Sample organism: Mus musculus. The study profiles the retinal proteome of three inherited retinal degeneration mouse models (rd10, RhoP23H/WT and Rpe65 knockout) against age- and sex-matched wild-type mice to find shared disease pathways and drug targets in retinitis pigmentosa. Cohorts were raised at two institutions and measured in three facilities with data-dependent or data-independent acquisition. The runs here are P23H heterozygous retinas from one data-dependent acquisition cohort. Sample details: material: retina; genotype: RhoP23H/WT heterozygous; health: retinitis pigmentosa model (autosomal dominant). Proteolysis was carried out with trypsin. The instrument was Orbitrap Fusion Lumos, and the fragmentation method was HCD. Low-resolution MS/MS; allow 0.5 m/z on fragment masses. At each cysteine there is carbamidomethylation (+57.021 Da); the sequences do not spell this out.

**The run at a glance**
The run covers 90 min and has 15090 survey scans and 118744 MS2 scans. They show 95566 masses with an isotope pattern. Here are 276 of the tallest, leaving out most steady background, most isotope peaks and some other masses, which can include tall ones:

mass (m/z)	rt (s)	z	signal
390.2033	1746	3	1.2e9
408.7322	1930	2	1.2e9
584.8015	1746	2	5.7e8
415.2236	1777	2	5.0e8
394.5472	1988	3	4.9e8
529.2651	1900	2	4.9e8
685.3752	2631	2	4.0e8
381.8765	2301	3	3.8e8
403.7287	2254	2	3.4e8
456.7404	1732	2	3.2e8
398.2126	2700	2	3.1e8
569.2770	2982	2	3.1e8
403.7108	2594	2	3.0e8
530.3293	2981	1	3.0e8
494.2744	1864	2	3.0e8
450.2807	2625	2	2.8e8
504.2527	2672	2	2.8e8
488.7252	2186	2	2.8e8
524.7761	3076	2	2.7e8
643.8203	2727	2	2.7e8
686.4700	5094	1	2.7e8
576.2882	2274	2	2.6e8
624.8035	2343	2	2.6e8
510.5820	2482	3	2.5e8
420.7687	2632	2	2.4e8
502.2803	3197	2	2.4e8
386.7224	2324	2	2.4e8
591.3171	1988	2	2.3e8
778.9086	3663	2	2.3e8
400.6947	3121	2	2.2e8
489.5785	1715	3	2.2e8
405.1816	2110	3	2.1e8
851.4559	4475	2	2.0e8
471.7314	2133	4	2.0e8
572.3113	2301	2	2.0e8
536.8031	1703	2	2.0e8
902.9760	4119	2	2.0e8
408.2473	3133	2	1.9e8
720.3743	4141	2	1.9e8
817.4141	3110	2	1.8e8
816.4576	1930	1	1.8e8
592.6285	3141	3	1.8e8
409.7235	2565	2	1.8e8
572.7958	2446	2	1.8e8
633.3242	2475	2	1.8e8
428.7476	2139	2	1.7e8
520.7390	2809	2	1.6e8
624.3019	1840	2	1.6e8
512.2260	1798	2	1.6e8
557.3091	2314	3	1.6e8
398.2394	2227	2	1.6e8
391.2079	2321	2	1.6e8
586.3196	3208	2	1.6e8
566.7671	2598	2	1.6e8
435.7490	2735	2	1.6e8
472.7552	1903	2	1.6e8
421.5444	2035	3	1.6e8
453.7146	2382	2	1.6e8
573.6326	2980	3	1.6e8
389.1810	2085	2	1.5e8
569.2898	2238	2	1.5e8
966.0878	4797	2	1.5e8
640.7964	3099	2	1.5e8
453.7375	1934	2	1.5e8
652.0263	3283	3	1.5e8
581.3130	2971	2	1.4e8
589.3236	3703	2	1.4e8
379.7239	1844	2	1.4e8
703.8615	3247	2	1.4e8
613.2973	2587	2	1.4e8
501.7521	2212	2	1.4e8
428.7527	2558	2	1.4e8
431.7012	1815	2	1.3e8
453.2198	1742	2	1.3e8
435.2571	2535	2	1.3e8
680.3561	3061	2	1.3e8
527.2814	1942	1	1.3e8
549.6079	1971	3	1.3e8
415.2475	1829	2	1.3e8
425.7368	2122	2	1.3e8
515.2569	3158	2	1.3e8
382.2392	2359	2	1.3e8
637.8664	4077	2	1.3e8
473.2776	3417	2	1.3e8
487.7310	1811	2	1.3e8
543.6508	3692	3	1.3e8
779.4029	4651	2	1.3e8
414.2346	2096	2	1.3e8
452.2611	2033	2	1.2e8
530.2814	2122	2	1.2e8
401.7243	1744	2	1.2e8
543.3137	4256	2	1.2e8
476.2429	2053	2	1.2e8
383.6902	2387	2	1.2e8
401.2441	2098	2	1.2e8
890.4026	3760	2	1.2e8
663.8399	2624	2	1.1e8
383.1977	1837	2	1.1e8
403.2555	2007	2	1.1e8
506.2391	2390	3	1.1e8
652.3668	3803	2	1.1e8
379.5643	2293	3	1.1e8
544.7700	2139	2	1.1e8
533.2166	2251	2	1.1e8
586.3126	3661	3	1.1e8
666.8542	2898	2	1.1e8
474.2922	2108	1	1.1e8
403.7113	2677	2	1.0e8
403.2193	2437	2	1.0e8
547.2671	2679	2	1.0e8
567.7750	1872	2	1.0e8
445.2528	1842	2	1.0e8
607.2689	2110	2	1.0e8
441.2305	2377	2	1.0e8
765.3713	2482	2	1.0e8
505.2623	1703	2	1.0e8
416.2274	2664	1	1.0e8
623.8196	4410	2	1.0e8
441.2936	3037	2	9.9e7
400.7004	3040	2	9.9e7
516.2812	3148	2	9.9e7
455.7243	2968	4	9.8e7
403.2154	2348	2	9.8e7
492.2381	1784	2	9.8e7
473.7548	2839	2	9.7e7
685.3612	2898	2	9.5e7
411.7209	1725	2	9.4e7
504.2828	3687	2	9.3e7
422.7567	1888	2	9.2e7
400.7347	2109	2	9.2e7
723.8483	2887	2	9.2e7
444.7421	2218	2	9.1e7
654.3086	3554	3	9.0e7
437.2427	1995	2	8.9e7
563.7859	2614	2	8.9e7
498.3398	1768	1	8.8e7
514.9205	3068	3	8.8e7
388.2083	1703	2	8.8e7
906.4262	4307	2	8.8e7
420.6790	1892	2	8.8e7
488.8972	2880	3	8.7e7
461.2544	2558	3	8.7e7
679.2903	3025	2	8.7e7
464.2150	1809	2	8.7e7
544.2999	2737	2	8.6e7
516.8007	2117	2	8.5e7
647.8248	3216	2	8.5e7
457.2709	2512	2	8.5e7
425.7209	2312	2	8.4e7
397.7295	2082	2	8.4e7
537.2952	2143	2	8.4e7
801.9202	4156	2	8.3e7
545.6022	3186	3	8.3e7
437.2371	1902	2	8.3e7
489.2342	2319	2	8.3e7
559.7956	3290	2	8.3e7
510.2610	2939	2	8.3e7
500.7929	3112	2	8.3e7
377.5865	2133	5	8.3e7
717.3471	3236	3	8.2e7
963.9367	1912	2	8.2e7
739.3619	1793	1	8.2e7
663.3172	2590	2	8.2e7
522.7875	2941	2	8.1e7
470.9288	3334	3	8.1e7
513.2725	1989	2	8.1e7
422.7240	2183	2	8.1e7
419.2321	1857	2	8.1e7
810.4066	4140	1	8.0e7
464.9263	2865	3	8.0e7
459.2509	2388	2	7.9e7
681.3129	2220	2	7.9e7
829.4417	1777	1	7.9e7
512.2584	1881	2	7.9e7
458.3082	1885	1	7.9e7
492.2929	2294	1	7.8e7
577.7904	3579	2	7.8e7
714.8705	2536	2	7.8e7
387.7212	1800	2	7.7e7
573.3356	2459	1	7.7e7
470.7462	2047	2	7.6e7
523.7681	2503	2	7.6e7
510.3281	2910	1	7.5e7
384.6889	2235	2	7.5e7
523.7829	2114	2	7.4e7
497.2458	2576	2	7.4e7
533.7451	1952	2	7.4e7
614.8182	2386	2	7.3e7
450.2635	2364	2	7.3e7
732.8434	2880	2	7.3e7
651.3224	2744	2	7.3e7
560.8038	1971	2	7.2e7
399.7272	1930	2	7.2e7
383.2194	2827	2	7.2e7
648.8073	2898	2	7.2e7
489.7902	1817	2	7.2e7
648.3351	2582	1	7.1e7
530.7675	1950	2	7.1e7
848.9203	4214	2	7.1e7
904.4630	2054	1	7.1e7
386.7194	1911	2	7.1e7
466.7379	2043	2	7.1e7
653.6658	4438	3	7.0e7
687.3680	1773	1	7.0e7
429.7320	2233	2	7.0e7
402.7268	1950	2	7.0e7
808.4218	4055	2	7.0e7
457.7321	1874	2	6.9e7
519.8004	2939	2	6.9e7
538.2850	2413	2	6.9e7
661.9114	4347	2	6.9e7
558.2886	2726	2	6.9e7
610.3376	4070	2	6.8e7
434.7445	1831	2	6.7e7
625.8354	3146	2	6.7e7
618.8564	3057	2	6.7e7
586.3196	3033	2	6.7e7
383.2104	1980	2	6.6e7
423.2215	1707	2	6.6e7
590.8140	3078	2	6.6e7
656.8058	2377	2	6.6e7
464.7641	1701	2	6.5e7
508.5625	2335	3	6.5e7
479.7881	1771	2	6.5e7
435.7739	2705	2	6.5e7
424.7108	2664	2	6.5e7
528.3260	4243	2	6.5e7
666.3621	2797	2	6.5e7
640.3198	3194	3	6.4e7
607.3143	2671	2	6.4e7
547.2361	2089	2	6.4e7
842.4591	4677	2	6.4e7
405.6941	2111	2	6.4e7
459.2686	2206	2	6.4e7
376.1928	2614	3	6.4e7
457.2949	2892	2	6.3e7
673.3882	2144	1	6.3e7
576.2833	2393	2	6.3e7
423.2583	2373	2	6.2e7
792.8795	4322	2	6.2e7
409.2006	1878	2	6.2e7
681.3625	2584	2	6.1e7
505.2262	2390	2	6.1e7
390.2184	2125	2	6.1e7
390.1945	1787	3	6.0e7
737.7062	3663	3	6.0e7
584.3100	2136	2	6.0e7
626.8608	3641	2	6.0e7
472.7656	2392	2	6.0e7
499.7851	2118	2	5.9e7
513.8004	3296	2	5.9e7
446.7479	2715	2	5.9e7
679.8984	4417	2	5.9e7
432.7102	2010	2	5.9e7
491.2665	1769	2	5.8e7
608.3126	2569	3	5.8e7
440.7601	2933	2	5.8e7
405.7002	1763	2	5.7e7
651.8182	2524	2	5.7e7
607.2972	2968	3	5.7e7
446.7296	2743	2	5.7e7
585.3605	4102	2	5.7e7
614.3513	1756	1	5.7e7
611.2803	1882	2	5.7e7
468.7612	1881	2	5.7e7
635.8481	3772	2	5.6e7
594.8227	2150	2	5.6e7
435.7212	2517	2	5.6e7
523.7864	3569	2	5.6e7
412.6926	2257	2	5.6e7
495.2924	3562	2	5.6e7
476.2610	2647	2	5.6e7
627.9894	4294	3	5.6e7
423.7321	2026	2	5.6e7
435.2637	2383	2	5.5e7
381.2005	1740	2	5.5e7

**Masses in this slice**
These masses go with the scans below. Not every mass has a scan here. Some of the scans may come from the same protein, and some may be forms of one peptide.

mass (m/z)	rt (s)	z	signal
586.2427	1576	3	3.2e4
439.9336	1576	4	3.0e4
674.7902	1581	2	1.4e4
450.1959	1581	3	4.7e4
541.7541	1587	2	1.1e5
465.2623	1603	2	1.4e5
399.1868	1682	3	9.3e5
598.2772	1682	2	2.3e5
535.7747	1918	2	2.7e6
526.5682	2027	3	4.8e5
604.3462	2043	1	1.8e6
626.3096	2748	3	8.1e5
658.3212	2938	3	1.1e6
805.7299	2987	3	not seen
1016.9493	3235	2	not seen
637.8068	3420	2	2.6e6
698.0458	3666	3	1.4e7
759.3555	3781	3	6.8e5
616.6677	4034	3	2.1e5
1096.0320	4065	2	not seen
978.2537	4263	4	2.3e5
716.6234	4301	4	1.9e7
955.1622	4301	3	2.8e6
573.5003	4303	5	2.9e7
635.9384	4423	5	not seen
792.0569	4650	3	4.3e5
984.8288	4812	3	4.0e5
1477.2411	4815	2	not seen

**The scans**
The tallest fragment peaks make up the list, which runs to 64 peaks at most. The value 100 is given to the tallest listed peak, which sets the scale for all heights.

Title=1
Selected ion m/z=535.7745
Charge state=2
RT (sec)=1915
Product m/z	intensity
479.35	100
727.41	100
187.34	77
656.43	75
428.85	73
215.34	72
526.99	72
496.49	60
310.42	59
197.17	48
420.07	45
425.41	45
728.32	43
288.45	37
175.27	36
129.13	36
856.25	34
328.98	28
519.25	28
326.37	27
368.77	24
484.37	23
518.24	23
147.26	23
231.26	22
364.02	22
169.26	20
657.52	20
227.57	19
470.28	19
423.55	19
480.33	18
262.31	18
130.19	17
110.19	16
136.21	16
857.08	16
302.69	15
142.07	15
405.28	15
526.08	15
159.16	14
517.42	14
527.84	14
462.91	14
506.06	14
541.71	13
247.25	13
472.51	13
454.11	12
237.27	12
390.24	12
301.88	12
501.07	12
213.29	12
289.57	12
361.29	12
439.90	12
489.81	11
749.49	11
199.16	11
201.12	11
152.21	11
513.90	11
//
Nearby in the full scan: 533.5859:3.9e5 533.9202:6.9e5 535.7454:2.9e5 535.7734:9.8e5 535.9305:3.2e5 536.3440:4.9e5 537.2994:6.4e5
Suggested sequence: LTEACAHLR (confidence 0.99)
Protein: Chronophin (Pdxp, P60487)
Marked peaks: H immonium (110.19), y1 (175.27), a2 (187.34), b2-H2O (197.17), b2 (215.34), y2 (288.45), b3-H2O (326.37), y5^2 (328.98), y3 (425.41), y7^2 (428.85), y8^2 (479.35), y4 (496.49), prec-H2O^2 (526.99), y5 (656.43), y5 M+1 (657.52), y6 (727.41), y6 M+1 (728.32), y7 (856.25), y7 M+1 (857.08)

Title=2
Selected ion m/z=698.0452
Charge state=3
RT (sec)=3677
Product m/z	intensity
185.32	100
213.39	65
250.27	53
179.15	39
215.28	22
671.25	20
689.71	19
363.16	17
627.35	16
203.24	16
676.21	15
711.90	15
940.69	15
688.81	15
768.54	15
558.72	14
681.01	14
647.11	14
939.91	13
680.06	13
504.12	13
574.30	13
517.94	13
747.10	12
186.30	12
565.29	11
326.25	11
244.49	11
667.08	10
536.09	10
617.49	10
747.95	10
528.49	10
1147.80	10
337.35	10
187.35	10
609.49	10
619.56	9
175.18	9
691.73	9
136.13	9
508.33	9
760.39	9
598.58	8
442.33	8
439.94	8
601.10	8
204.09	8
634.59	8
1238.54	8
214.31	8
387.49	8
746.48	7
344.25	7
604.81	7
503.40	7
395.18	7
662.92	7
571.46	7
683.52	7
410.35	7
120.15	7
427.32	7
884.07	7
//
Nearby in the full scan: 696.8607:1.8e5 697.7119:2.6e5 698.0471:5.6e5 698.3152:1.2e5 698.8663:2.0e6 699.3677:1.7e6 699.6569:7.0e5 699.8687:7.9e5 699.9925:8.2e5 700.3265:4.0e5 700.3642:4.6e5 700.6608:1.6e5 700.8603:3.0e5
Suggested sequence: IVITGDAALDHDQALAQAIR isolated at M+1 (confidence 0.50); else IVITGDAALDHDQ[+0.9840]ALAQAIR (confidence 0.35); else something else (confidence 0.15)
Protein: Band 4.1-like protein 2 (Epb41l2, O70318)
Marked peaks, assuming the first: y1 (175.18), a2 (185.32), b2 (213.39), y4^2 (244.49), b3 (326.25), b4 (427.32), y5 (558.72), a6 (571.46), y11^2 (619.56), y18^3 (627.35), y12^2 (676.21), y14^2 (747.10)

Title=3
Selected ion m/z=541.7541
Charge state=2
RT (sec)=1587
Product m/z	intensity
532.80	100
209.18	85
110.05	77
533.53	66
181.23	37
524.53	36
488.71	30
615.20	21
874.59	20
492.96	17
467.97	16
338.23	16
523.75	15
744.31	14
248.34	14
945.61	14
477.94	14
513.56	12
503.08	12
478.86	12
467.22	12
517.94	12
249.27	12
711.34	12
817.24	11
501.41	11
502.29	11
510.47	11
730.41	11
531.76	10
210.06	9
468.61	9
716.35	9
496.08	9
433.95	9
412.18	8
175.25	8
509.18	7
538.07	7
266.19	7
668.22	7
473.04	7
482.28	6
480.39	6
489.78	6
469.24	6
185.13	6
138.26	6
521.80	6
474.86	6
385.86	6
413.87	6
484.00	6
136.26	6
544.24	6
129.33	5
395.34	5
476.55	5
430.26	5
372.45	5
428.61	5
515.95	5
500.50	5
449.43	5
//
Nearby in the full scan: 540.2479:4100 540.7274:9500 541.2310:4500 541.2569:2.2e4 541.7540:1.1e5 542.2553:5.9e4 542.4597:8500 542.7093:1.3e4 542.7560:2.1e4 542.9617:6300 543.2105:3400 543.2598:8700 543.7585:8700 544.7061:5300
Suggested sequence: HAGSDNATGPR (confidence 0.99)
Protein: Vacuolar ATPase assembly protein VMA12 (Vma12, Q5SYH2)
Marked peaks: y1 (175.25), a2 (181.23), b2 (209.18), b3 (266.19), y4-H2O (412.18), y4 (430.26), b5 (467.97), y5 (501.41), prec-H2O^2 (532.80), prec-NH3^2 (533.53), y6 (615.20), y7 (730.41), y8 (817.24), y9 (874.59), y10 (945.61)

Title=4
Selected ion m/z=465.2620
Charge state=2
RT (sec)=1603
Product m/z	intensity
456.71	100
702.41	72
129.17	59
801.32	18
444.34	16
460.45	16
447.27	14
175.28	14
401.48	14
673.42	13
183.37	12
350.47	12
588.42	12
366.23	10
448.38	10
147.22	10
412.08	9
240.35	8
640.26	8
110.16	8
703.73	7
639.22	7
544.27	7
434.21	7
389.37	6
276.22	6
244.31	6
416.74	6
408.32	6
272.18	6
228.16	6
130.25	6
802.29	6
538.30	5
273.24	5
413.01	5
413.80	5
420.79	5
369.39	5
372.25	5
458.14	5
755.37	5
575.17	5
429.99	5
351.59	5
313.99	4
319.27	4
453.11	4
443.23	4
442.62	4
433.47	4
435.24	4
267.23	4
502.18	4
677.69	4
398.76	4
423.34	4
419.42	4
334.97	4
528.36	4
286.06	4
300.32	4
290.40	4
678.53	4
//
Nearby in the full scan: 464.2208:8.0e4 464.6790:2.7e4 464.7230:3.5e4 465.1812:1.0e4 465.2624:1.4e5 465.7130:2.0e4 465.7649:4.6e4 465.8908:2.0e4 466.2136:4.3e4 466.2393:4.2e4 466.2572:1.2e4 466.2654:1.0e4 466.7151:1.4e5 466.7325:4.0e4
Suggested sequence: KVNQAVDR (confidence 0.99)
Protein: Synaptic vesicle glycoprotein 2C (Sv2c, Q69ZS6)
Marked peaks: y1 (175.28), b2 (228.16), y2 (290.40), y3-NH3 (372.25), y3 (389.37), y7^2 (401.48), prec-H2O^2 (456.71), y4 (460.45), y5 (588.42), y6 (702.41), b7 (755.37), y7 (801.32), y7 M+1 (802.29)

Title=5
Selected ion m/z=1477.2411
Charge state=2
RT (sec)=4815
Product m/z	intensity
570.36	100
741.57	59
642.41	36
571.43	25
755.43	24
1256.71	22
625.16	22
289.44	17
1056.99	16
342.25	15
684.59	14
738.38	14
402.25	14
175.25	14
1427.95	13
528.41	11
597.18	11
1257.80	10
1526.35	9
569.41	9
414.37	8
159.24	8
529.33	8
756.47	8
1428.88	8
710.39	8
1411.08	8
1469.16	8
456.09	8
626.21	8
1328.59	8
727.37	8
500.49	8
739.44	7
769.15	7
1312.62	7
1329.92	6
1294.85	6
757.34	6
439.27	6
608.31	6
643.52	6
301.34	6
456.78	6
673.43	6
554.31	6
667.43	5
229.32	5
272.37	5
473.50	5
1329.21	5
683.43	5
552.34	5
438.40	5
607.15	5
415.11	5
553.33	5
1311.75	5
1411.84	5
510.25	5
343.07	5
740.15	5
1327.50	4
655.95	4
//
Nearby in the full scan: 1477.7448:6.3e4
Suggested sequence: LDLWNLNNDTEVPTASISVEGNPALNR isolated at M+1 (confidence 0.85); else something else (confidence 0.15)
Protein: Cytoplasmic dynein 1 intermediate chain 2 (Dync1i2, O88487)
Marked peaks: W immonium (159.24), y1 (175.25), b2 (229.32), y2-NH3 (272.37), y2 (289.44), b3 (342.25), y3 (402.25), y4 (473.50), a4 (500.49), b4-H2O (510.25), b4 (528.41), y5-H2O (552.34), y5 (570.36), y5 M+1 (571.43), b5 (642.41), b5 M+1 (643.52), y6-NH3 (667.43), y6 (684.59), b6-NH3 (738.38), b6-NH3 M+1 (739.44), y7 (741.57), b6 (755.43), b6 M+1 (756.47), y12 (1256.71), y12 M+1 (1257.80), b11-NH3 (1311.75), b11 (1328.59), b12 (1427.95)

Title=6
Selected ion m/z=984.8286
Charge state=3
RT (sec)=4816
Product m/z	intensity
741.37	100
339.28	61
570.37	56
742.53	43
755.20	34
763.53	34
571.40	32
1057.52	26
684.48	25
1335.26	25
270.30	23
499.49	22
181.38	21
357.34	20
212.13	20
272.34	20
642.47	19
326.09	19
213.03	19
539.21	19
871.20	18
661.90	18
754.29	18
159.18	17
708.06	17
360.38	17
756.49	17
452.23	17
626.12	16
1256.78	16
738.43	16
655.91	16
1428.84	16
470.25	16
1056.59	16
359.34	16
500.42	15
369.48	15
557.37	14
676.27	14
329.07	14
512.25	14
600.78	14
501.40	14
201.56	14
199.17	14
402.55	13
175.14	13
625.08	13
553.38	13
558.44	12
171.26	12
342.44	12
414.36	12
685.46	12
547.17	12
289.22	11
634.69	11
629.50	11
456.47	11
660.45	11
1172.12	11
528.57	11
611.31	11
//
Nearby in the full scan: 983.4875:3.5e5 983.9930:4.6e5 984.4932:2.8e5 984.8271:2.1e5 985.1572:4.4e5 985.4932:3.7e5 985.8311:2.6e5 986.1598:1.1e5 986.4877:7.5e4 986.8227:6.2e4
Suggested sequence: LDLWNLNNDTEVPTASISVEGNPALNR (confidence 0.99)
Protein: Cytoplasmic dynein 1 intermediate chain 2 (Dync1i2, O88487)
Marked peaks: W immonium (159.18), y1 (175.14), y2 (289.22), y5-NH3 (553.38), y5 (570.37), b5 (642.47), y6 (684.48), y6 M+1 (685.46), b6-NH3 (738.43), y7 (741.37), y7 M+1 (742.53), y15^2 (763.53), y10 (1056.59), y12 (1256.78), y14 (1428.84)

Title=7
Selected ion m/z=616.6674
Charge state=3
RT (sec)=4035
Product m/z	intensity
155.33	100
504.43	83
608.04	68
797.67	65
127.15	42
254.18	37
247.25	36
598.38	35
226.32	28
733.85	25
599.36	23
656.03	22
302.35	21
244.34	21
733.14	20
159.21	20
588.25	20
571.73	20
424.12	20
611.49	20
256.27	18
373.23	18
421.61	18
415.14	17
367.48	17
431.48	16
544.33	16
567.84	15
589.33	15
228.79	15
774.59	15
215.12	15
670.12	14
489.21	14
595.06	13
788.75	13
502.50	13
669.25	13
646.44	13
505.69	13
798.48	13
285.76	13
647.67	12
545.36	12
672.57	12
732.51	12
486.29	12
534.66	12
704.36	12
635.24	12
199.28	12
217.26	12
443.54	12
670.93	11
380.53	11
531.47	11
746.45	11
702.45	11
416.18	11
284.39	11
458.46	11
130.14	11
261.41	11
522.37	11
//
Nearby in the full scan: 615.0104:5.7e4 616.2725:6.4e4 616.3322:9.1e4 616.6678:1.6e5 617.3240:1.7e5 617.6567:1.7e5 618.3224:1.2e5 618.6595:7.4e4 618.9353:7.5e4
Suggested sequence: unassigned

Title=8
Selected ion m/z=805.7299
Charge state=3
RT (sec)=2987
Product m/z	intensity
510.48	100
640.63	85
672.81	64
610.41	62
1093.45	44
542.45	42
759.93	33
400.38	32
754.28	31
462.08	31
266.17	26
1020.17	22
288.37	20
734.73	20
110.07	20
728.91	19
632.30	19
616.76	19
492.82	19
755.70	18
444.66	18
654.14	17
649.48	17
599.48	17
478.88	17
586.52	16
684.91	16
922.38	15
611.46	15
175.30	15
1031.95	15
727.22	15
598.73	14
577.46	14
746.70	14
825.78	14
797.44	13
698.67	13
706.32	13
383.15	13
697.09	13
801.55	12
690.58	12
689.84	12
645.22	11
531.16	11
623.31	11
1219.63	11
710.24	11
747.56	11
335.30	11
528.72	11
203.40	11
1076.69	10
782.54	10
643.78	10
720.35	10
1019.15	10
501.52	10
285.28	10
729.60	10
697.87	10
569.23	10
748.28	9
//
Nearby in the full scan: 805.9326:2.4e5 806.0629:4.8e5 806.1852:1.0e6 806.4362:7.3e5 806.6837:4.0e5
Suggested sequence: TTACYHHLVLTVGGSADTQDLR (confidence 0.99)
Protein: Regulator of G-protein signaling 9-binding protein (Rgs9bp, Q148R9)
Marked peaks: H immonium (110.07), y1 (175.30), b2 (203.40), y2 (288.37), b8^2 (492.82), y10^2 (510.48), b9^2 (542.45), y12^2 (610.41), y5 (632.30), b11-H2O^2 (640.63), b11^2 (649.48), y7-NH3 (801.55), y12 (1219.63)

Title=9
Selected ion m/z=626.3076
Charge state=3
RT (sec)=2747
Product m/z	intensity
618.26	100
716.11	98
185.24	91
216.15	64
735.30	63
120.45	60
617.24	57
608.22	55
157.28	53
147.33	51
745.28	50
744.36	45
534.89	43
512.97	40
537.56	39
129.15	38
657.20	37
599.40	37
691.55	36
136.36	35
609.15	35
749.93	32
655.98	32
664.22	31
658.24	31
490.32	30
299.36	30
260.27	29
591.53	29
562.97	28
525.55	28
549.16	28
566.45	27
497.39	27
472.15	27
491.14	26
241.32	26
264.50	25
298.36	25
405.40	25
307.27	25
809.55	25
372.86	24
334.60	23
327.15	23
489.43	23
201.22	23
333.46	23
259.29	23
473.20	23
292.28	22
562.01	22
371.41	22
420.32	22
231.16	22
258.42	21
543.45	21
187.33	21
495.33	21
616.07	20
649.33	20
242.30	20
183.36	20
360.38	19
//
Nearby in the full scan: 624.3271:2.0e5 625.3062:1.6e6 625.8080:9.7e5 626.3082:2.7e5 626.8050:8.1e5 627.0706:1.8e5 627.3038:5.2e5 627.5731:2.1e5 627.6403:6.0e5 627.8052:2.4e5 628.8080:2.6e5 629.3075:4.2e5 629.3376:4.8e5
Suggested sequence: ESDYARSKEFLMCLK (confidence 0.45); else something else (confidence 0.55)
Protein: Interferon gamma receptor 1 (Ifngr1, P15261), if the peptide is right
Marked peaks: y1-H2O (129.15), Y immonium (136.36), y1 (147.33), y2 (260.27), b7^2 or b10^3 (405.40), y3 (420.32), b4 (495.33), y8^2 (534.89), y5 or b11^2 (664.22), b13^2 (809.55)

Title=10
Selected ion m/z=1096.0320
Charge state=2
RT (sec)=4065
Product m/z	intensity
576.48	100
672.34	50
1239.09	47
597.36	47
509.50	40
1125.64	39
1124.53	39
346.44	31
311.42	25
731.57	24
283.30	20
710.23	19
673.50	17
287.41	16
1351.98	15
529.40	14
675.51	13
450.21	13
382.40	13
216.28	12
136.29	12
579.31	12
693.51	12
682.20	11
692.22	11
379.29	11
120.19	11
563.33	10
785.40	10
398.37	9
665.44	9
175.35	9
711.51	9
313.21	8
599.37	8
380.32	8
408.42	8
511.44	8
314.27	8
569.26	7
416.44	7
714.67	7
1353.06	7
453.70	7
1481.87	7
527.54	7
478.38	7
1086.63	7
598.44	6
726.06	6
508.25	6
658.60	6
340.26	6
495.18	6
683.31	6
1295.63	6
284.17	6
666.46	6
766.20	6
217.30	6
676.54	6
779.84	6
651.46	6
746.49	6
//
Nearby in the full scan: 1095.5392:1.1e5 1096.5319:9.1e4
Suggested sequence: FYSQAIELNPGN[+0.9840]AIYYGNR (confidence 0.50); else FYSQAIELN[+0.9840]PGNAIYYGNR (confidence 0.30); else FYSQAIELNPGNAIYYGNR isolated at M+1 (confidence 0.10)
Protein: Serine/threonine-protein phosphatase 5 (Ppp5c, Q60676)
Marked peaks, assuming the first: Y immonium (136.29), y1 (175.35), a2 (283.30), b2 (311.42), y3 (346.44), b3 (398.37), b4-H2O (508.25), y4 (509.50), y10^2 (563.33), a5 (569.26), b5-H2O (579.31), b5 (597.36), b5 M+1 (598.44), y5 (672.34), y5 M+1 (673.50), b6-NH3 (693.51), b6 (710.23), y6 (785.40), y10 (1125.64), y13 (1481.87)

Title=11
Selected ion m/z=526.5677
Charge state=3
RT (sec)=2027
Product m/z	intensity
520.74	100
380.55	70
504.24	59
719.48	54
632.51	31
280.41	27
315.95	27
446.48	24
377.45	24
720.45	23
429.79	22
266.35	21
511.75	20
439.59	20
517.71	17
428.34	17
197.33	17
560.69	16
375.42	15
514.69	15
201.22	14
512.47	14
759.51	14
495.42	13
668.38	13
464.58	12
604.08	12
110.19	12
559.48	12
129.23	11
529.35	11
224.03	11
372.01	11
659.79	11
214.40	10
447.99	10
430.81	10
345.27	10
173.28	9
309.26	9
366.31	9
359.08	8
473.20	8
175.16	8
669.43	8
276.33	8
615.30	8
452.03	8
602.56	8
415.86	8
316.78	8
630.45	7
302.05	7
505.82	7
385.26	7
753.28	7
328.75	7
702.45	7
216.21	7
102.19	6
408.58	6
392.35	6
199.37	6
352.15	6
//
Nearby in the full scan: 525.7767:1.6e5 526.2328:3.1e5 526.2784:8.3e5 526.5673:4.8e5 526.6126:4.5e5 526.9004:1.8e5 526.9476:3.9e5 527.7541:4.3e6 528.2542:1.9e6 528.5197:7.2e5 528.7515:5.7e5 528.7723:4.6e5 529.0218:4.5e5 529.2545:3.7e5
Suggested sequence: unassigned

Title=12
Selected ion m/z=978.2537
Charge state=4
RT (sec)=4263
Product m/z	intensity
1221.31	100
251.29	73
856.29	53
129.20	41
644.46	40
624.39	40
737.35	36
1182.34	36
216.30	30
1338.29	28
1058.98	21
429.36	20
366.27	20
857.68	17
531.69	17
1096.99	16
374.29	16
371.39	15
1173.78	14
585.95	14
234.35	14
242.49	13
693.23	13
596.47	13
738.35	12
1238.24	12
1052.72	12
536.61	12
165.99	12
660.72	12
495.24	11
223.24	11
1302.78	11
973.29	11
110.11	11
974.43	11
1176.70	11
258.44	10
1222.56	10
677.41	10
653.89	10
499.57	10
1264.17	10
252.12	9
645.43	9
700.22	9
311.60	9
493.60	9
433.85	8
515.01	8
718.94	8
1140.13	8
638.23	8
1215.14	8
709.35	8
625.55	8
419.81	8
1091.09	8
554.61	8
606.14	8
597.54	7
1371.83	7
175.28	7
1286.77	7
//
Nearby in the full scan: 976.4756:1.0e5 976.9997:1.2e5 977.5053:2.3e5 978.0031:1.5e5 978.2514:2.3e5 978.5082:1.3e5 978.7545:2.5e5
Suggested sequence: LHDEEIQELQAQIQ[+0.9840]EQHVQIDVDVSKPDLTAALR (confidence 0.30); else LHDEEIQELQAQ[+0.9840]IQEQHVQIDVDVSKPDLTAALR (confidence 0.25); else LHDEEIQELQAQIQEQ[+0.9840]HVQIDVDVSKPDLTAALR (confidence 0.15); else LHDEEIQELQAQIQEQHVQ[+0.9840]IDVDVSKPDLTAALR (confidence 0.10); else something else (confidence 0.20)
Protein: Vimentin (Vim, P20152)
Marked peaks, assuming the first: H immonium (110.11), y1 (175.28), a2 (223.24), b2 (251.29), b3 (366.27), y8-H2O^2 (419.81), b4 (495.24), y10^2 (536.61), b9^2 (554.61), y11^2 (585.95), b5-H2O (606.14), b5 (624.39), b5 M+1 (625.55), y6 (644.46), y6 M+1 (645.43), b11^2 or y18-H2O^3 (653.89), y13^2 (693.23), a6 (709.35), b6 (737.35), b6 M+1 (738.35), y8 (856.29), y26^3 (973.29), y28^3 (1058.98), y21^2 (1182.34), y23^2 (1302.78), y24^2 (1338.29)

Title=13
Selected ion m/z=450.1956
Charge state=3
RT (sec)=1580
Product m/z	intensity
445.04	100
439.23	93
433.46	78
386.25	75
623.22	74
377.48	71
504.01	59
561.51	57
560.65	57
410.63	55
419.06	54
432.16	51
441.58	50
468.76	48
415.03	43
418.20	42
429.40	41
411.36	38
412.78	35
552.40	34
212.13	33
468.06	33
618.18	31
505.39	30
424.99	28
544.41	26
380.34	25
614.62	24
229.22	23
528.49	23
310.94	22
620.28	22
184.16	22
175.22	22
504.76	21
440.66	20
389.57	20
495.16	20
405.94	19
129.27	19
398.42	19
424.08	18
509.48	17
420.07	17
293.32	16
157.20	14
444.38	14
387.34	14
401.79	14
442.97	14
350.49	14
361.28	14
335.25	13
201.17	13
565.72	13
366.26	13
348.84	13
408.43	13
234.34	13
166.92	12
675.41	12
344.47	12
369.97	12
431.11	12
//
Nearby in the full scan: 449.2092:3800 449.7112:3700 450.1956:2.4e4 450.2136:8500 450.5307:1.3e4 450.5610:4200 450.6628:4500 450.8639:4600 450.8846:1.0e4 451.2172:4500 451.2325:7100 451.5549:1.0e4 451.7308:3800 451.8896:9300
Suggested sequence: NNNADAEDKSDR (confidence 0.99)
Protein: Polyglutamine-binding protein 1 (Pqbp1, Q91VJ5)
Marked peaks: y1 (175.22), a2 (201.17), b2 (229.22), y7^2 (410.63), prec-H2O^3 (444.38), y8^2 (468.06), y9^2 (504.01), y4 (505.39), y10^2 (560.65), y11^2 (618.18), y5 (620.28)

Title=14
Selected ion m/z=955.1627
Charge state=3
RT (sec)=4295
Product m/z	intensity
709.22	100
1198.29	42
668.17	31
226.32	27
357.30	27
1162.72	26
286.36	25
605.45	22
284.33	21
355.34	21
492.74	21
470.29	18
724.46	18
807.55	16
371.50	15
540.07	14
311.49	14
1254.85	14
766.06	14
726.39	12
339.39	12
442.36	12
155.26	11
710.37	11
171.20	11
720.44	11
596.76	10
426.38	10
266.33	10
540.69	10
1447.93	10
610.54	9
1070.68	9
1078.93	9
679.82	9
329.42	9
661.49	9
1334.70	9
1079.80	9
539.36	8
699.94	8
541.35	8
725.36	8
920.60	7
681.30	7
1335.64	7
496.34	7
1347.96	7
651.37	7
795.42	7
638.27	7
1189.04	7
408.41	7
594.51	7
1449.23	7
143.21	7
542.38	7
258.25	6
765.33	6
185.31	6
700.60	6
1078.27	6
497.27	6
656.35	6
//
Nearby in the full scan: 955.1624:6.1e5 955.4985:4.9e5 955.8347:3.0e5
Suggested sequence: VADALANAAGHLDDLPGALSALSDLHAHK (confidence 0.99)
Protein: Alpha globin 1 (Hba-a1, Q91VB8)
Marked peaks: a2 (143.21), b2 (171.20), a3 (258.25), y2-H2O (266.33), y2 (284.33), b3 (286.36), y3 (355.34), b4 (357.30), a5 (442.36), b5 (470.29), y10^2 (540.07), b6 (541.35), y5 (605.45), b13^2 (610.54), b14^2 (668.17), y14-H2O^2 (699.94), y14^2 (709.22), y6 (720.44), b15^2 (724.46), b8 (726.39), y7 (807.55), y8 (920.60), b14 (1334.70), b14 M+1 (1335.64), b15 (1447.93)

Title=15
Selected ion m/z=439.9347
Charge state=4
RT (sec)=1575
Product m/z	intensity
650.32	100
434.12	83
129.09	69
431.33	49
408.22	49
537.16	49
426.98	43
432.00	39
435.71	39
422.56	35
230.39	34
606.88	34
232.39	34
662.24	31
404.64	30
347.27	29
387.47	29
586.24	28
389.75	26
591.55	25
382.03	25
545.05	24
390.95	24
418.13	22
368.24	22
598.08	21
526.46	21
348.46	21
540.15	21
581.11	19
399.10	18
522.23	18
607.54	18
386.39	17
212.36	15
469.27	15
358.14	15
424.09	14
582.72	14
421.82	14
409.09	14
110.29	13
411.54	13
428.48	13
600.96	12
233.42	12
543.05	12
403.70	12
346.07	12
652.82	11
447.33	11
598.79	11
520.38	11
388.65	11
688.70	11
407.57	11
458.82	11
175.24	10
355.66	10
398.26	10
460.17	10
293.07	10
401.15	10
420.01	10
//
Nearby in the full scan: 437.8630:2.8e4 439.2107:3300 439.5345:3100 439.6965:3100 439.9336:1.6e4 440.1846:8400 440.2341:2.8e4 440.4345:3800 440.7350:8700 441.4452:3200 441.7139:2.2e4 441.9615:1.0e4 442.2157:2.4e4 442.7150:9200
Suggested sequence: EHDSAEGSHTSGQSN[+0.9840]GR (confidence 0.90)
Protein: Protein argonaute-2 (Ago2, Q8CJG0)
Marked peaks: y1 (175.24), y2 (232.39), y3 (347.27), b3 (382.03), y4 (434.12), prec-H2O^4 (435.71), b4 (469.27), b10^2 (526.46), b5 (540.15), y11^2 (545.05), b13^2 (662.24)

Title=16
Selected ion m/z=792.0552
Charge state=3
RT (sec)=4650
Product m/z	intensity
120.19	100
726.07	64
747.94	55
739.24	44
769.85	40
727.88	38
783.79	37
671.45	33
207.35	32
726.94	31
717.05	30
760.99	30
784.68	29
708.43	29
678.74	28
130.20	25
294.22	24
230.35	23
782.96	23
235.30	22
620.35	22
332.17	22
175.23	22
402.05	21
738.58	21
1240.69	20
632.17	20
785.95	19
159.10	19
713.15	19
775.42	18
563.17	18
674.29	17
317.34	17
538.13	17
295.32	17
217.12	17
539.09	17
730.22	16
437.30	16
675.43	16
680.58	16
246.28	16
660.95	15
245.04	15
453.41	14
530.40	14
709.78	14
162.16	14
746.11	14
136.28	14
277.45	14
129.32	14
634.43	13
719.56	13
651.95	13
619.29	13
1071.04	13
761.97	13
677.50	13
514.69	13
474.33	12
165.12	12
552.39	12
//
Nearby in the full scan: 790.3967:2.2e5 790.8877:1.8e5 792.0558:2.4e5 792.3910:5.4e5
Suggested sequence: FSSDELQILTYQ[+0.9840]LCHTYVR (confidence 0.60); else FSSDELQILTYQLCHTYVR isolated at M+1 (confidence 0.35)
Protein: Protein argonaute-2 (Ago2, Q8CJG0)
Marked peaks, assuming the first: F immonium (120.19), Y immonium (136.28), y1 (175.23), a2 (207.35), b2-H2O (217.12), b2 (235.30), a3 (294.22), y3 or b4 (437.30), y4 or a5 (538.13), y10^2 (671.45), y11^2 (727.88), y9 (1240.69)

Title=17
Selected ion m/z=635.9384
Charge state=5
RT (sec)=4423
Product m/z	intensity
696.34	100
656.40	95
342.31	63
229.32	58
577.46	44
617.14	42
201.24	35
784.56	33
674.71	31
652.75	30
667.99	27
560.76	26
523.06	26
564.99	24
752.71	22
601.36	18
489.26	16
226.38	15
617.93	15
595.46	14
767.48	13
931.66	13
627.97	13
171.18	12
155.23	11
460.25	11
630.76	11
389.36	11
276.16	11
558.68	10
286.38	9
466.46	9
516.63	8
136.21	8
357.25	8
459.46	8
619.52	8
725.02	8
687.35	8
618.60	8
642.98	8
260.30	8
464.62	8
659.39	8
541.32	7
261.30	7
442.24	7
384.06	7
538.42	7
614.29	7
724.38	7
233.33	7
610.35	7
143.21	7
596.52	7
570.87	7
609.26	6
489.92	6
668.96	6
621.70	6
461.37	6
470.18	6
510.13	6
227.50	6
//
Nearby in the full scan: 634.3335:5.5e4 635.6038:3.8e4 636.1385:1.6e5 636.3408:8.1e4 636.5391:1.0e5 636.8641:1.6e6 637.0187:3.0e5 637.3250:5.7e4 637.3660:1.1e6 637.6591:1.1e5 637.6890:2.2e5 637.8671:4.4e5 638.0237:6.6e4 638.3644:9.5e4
Against scan 14, this peptide measures about 312.19 Da heavier. Recurring here: that scan's b2, b4, b5, b6, b13^2, b14^2 and b15^2. Moved by the same mass, divided by the ion's charge: scan 14's y10^2 to 696.34 (y12^2 here).
Suggested sequence: VADALANAAGHLDDLPGALSALSDLHAHK[+43.0058]LR (confidence 0.90)
Protein: Alpha globin 1 (Hba-a1, Q91VB8)
Marked peaks: a2 (143.21), b2 (171.18), b4 (357.25), y3 or y7^2 (459.46), b5 (470.18), b6 (541.32), y16^3 (577.46), b13^2 (610.35), y10^2 (617.14), b14^2 (667.99), y12^2 (696.34), b15^2 (724.38), y13^2 (752.71)

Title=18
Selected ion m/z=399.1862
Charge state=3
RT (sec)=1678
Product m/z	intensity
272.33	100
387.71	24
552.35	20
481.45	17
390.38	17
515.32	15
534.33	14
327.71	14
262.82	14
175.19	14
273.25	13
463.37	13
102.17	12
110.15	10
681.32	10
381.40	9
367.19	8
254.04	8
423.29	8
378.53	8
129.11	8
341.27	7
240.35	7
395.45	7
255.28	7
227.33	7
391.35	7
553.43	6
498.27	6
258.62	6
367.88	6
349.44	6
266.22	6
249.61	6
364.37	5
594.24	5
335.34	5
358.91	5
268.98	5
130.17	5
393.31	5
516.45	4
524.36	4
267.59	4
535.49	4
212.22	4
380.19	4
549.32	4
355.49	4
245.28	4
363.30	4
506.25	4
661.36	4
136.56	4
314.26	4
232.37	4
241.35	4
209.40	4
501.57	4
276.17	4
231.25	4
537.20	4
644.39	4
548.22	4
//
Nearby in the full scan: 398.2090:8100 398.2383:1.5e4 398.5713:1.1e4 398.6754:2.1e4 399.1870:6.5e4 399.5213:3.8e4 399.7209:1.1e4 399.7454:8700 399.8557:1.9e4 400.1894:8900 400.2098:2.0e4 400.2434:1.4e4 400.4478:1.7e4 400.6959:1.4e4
Suggested sequence: GAHGGTAEQDPR (confidence 0.99)
Protein: Band 4.1-like protein 2 (Epb41l2, O70318)
Marked peaks: H immonium (110.15), b2 (129.11), y1 (175.19), b3 (266.22), y2 (272.33), b5 (380.19), y4-NH3 (498.27), y4 (515.32), y4 M+1 (516.45), y10^2 or b7-H2O (534.33), b7 (552.35), b7 M+1 (553.43), y5 (644.39), b8 (681.32)

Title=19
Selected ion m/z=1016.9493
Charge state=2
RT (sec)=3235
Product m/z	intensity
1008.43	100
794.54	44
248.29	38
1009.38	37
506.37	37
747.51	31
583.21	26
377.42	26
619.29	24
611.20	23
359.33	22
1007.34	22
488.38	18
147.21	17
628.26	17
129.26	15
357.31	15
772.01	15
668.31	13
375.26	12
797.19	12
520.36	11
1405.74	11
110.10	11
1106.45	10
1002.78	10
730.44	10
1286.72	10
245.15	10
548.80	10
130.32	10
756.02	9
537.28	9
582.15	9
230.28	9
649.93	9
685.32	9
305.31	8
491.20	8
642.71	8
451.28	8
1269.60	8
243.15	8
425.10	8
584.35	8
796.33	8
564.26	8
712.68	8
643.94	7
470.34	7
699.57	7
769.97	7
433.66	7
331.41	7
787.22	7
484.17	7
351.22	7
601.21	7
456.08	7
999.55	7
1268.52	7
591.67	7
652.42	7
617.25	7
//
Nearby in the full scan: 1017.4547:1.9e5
Suggested sequence: QSDCHGEIIMDQLEETK (confidence 0.99)
Protein: CD59A glycoprotein (Cd59a, O55186)
Marked peaks: H immonium (110.10), y1-H2O (129.26), y1 (147.21), y2-H2O (230.28), y2 (248.29), y3-H2O (359.33), y3 (377.42), y4-H2O or y8-H2O^2 (488.38), b4 (491.20), y4 (506.37), b5-NH3 (611.20), y5 (619.29), b5 (628.26), b6-NH3 (668.31), b6 (685.32), y6-NH3 (730.44), y6 (747.51), y13^2 (772.01), b7-H2O (796.33), b7-NH3 (797.19), prec-H2O^2 (1008.43), b11-H2O (1268.52), b11-NH3 (1269.60), b11 (1286.72), y12 (1405.74)

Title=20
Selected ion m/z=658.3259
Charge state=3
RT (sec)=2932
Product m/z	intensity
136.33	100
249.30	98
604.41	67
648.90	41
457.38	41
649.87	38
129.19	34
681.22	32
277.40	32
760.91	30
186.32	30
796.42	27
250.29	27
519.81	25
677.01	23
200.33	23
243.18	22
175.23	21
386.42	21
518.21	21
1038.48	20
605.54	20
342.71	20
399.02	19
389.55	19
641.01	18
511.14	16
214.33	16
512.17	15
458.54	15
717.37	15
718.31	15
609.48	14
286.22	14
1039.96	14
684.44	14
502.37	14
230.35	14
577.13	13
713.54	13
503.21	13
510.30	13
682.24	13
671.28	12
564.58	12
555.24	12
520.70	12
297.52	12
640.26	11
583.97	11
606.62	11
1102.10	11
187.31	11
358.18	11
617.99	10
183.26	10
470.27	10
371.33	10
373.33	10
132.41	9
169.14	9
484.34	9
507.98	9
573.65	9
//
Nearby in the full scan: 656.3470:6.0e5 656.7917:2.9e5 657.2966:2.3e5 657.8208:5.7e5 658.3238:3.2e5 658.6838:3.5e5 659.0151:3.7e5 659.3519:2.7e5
Suggested sequence: EKHGYYRIETDAHTPR (confidence 0.45); else something else (confidence 0.55)
Protein: SH2 domain-containing protein 1B (Sh2d1b, O35324), if the peptide is right
Marked peaks: Y immonium (136.33), y1 (175.23), y3 (373.33), y4 (510.30)

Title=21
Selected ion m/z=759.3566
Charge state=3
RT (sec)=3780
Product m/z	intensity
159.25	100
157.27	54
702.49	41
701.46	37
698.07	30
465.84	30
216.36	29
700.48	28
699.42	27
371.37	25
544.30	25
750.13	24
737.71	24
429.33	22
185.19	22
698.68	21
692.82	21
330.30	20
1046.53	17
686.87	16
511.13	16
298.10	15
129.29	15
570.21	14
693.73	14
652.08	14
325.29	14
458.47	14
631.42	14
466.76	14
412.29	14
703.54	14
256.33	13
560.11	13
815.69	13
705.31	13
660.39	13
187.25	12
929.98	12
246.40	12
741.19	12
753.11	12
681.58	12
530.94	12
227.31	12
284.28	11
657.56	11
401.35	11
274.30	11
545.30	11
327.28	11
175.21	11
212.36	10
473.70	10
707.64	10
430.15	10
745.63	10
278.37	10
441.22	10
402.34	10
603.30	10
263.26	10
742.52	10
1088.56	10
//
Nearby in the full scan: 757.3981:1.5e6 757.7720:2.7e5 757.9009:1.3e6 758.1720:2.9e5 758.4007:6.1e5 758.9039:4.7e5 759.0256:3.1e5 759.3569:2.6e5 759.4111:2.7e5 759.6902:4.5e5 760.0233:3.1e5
Suggested sequence: VDVVGATQGQAGSCSRGPGDGGSR isolated at M+1 (confidence 0.50); else something else (confidence 0.50)
Protein: Eukaryotic translation initiation factor 4B (Eif4b, Q8BGD9), if the peptide is right
Marked peaks: y1-H2O (157.27), y1 (175.21), b15-H2O^2 (700.48), y8 (702.49), y8 M+1 (703.54)

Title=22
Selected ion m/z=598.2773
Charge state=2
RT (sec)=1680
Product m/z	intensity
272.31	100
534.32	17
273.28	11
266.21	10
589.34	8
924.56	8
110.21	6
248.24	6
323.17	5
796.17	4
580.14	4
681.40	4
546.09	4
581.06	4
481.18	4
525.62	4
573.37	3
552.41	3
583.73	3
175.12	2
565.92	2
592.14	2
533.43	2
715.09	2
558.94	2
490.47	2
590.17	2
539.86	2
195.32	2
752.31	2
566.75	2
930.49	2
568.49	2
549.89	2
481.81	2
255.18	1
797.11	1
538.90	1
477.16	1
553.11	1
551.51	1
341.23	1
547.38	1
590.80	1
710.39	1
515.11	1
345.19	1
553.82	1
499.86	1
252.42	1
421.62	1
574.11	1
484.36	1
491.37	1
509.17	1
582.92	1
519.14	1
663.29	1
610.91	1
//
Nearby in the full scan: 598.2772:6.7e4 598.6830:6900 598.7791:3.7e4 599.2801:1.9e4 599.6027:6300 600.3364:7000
Same neutral mass as scan 18, in a different charge state and at about the same time. Shared peaks include that scan's b3, b7, b8, y1 and y2.
Suggested sequence: GAHGGTAEQDPR (confidence 0.99)
Protein: Band 4.1-like protein 2 (Epb41l2, O70318)
Marked peaks: H immonium (110.21), y1 (175.12), b3-H2O (248.24), b3 (266.21), y2 (272.31), b4 (323.17), b6 (481.18), b7-H2O or y10^2 (534.32), b7 (552.41), prec-H2O^2 (589.34), b8 (681.40), b10 (924.56)

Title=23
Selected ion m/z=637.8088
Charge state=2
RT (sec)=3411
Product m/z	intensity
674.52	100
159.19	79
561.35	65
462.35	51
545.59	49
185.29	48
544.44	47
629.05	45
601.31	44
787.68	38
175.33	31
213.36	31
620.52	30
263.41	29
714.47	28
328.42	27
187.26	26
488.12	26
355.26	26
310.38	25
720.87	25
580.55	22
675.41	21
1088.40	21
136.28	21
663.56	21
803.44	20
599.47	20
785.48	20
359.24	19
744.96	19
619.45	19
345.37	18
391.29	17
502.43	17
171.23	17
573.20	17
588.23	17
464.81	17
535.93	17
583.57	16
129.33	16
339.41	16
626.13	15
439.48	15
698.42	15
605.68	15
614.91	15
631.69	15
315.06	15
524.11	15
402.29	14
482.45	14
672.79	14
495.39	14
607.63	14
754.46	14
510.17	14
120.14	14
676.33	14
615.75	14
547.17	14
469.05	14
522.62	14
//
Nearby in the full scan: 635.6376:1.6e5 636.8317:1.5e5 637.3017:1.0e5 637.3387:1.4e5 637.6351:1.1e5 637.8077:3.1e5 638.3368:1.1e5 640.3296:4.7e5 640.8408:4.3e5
Suggested sequence: DPDCLLVATDR (confidence 0.99)
Protein: Chronophin (Pdxp, P60487)
Marked peaks: y1 (175.33), a2 (185.29), b2 (213.36), b3-H2O (310.38), b3 (328.42), y3 (391.29), y4 (462.35), b4 (488.12), y5 (561.35), y10^2 (580.55), b5 (601.31), prec-H2O^2 (629.05), y6 (674.52), y6 M+1 (675.41), b6 (714.47), y7 (787.68)

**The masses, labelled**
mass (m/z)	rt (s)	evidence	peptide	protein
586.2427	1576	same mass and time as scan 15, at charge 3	EHDSAEGSHTSGQSN[+0.9840]GR	Ago2
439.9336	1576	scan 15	EHDSAEGSHTSGQSN[+0.9840]GR	Ago2
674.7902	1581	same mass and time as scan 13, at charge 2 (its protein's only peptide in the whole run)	NNNADAEDKSDR	Pqbp1 (rests on one peptide)
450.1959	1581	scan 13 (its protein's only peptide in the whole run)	NNNADAEDKSDR	Pqbp1 (rests on one peptide)
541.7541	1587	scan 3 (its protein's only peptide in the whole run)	HAGSDNATGPR	Vma12 (rests on one peptide)
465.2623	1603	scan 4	KVNQAVDR	Sv2c
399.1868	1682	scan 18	GAHGGTAEQDPR	Epb41l2
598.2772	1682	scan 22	GAHGGTAEQDPR	Epb41l2
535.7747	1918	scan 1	LTEACAHLR	Pdxp
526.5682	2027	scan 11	not assigned	-
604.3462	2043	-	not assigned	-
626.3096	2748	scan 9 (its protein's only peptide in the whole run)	ESDYARSKEFLMCLK (only a guess)	Ifngr1, if the peptide is right (rests on one peptide)
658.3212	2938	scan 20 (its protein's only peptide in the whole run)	EKHGYYRIETDAHTPR (only a guess)	Sh2d1b, if the peptide is right (rests on one peptide)
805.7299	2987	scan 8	TTACYHHLVLTVGGSADTQDLR	Rgs9bp
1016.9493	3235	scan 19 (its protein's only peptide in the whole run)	QSDCHGEIIMDQLEETK	Cd59a (rests on one peptide)
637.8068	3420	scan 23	DPDCLLVATDR	Pdxp
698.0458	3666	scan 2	IVITGDAALDHDQALAQAIR isolated at M+1 (uncertain)	Epb41l2
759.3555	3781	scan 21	VDVVGATQGQAGSCSRGPGDGGSR isolated at M+1 (uncertain)	Eif4b, if the peptide is right
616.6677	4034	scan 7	not assigned	-
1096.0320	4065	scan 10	FYSQAIELNPGN[+0.9840]AIYYGNR (modification uncertain)	Ppp5c
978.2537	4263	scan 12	LHDEEIQELQAQIQ[+0.9840]EQHVQIDVDVSKPDLTAALR (site uncertain)	Vim
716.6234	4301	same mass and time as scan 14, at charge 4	VADALANAAGHLDDLPGALSALSDLHAHK	Hba-a1
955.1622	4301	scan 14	VADALANAAGHLDDLPGALSALSDLHAHK	Hba-a1
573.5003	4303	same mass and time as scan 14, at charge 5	VADALANAAGHLDDLPGALSALSDLHAHK	Hba-a1
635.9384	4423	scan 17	VADALANAAGHLDDLPGALSALSDLHAHK[+43.0058]LR	Hba-a1
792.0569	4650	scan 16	FSSDELQILTYQ[+0.9840]LCHTYVR (uncertain)	Ago2
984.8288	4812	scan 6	LDLWNLNNDTEVPTASISVEGNPALNR	Dync1i2
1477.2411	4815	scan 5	LDLWNLNNDTEVPTASISVEGNPALNR isolated at M+1	Dync1i2

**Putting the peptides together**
- Scans 1 and 23: 2 peptides of Chronophin (Pdxp, P60487). These scans cover residues 155-174 of its 292 residues.
- Scans 2, 18 and 22: 2 peptides of Band 4.1-like protein 2 (Epb41l2, O70318). These scans cover residues 811-822 and 941-960 of its 988 residues.
- Scans 14 and 17: 2 peptides of Alpha globin 1 (Hba-a1, Q91VB8). These scans cover residues 63-93 of its 142 residues.
- Scans 15 and 16: 2 peptides of Protein argonaute-2 (Ago2, Q8CJG0). These scans cover residues 775-793 and 822-838 of its 860 residues.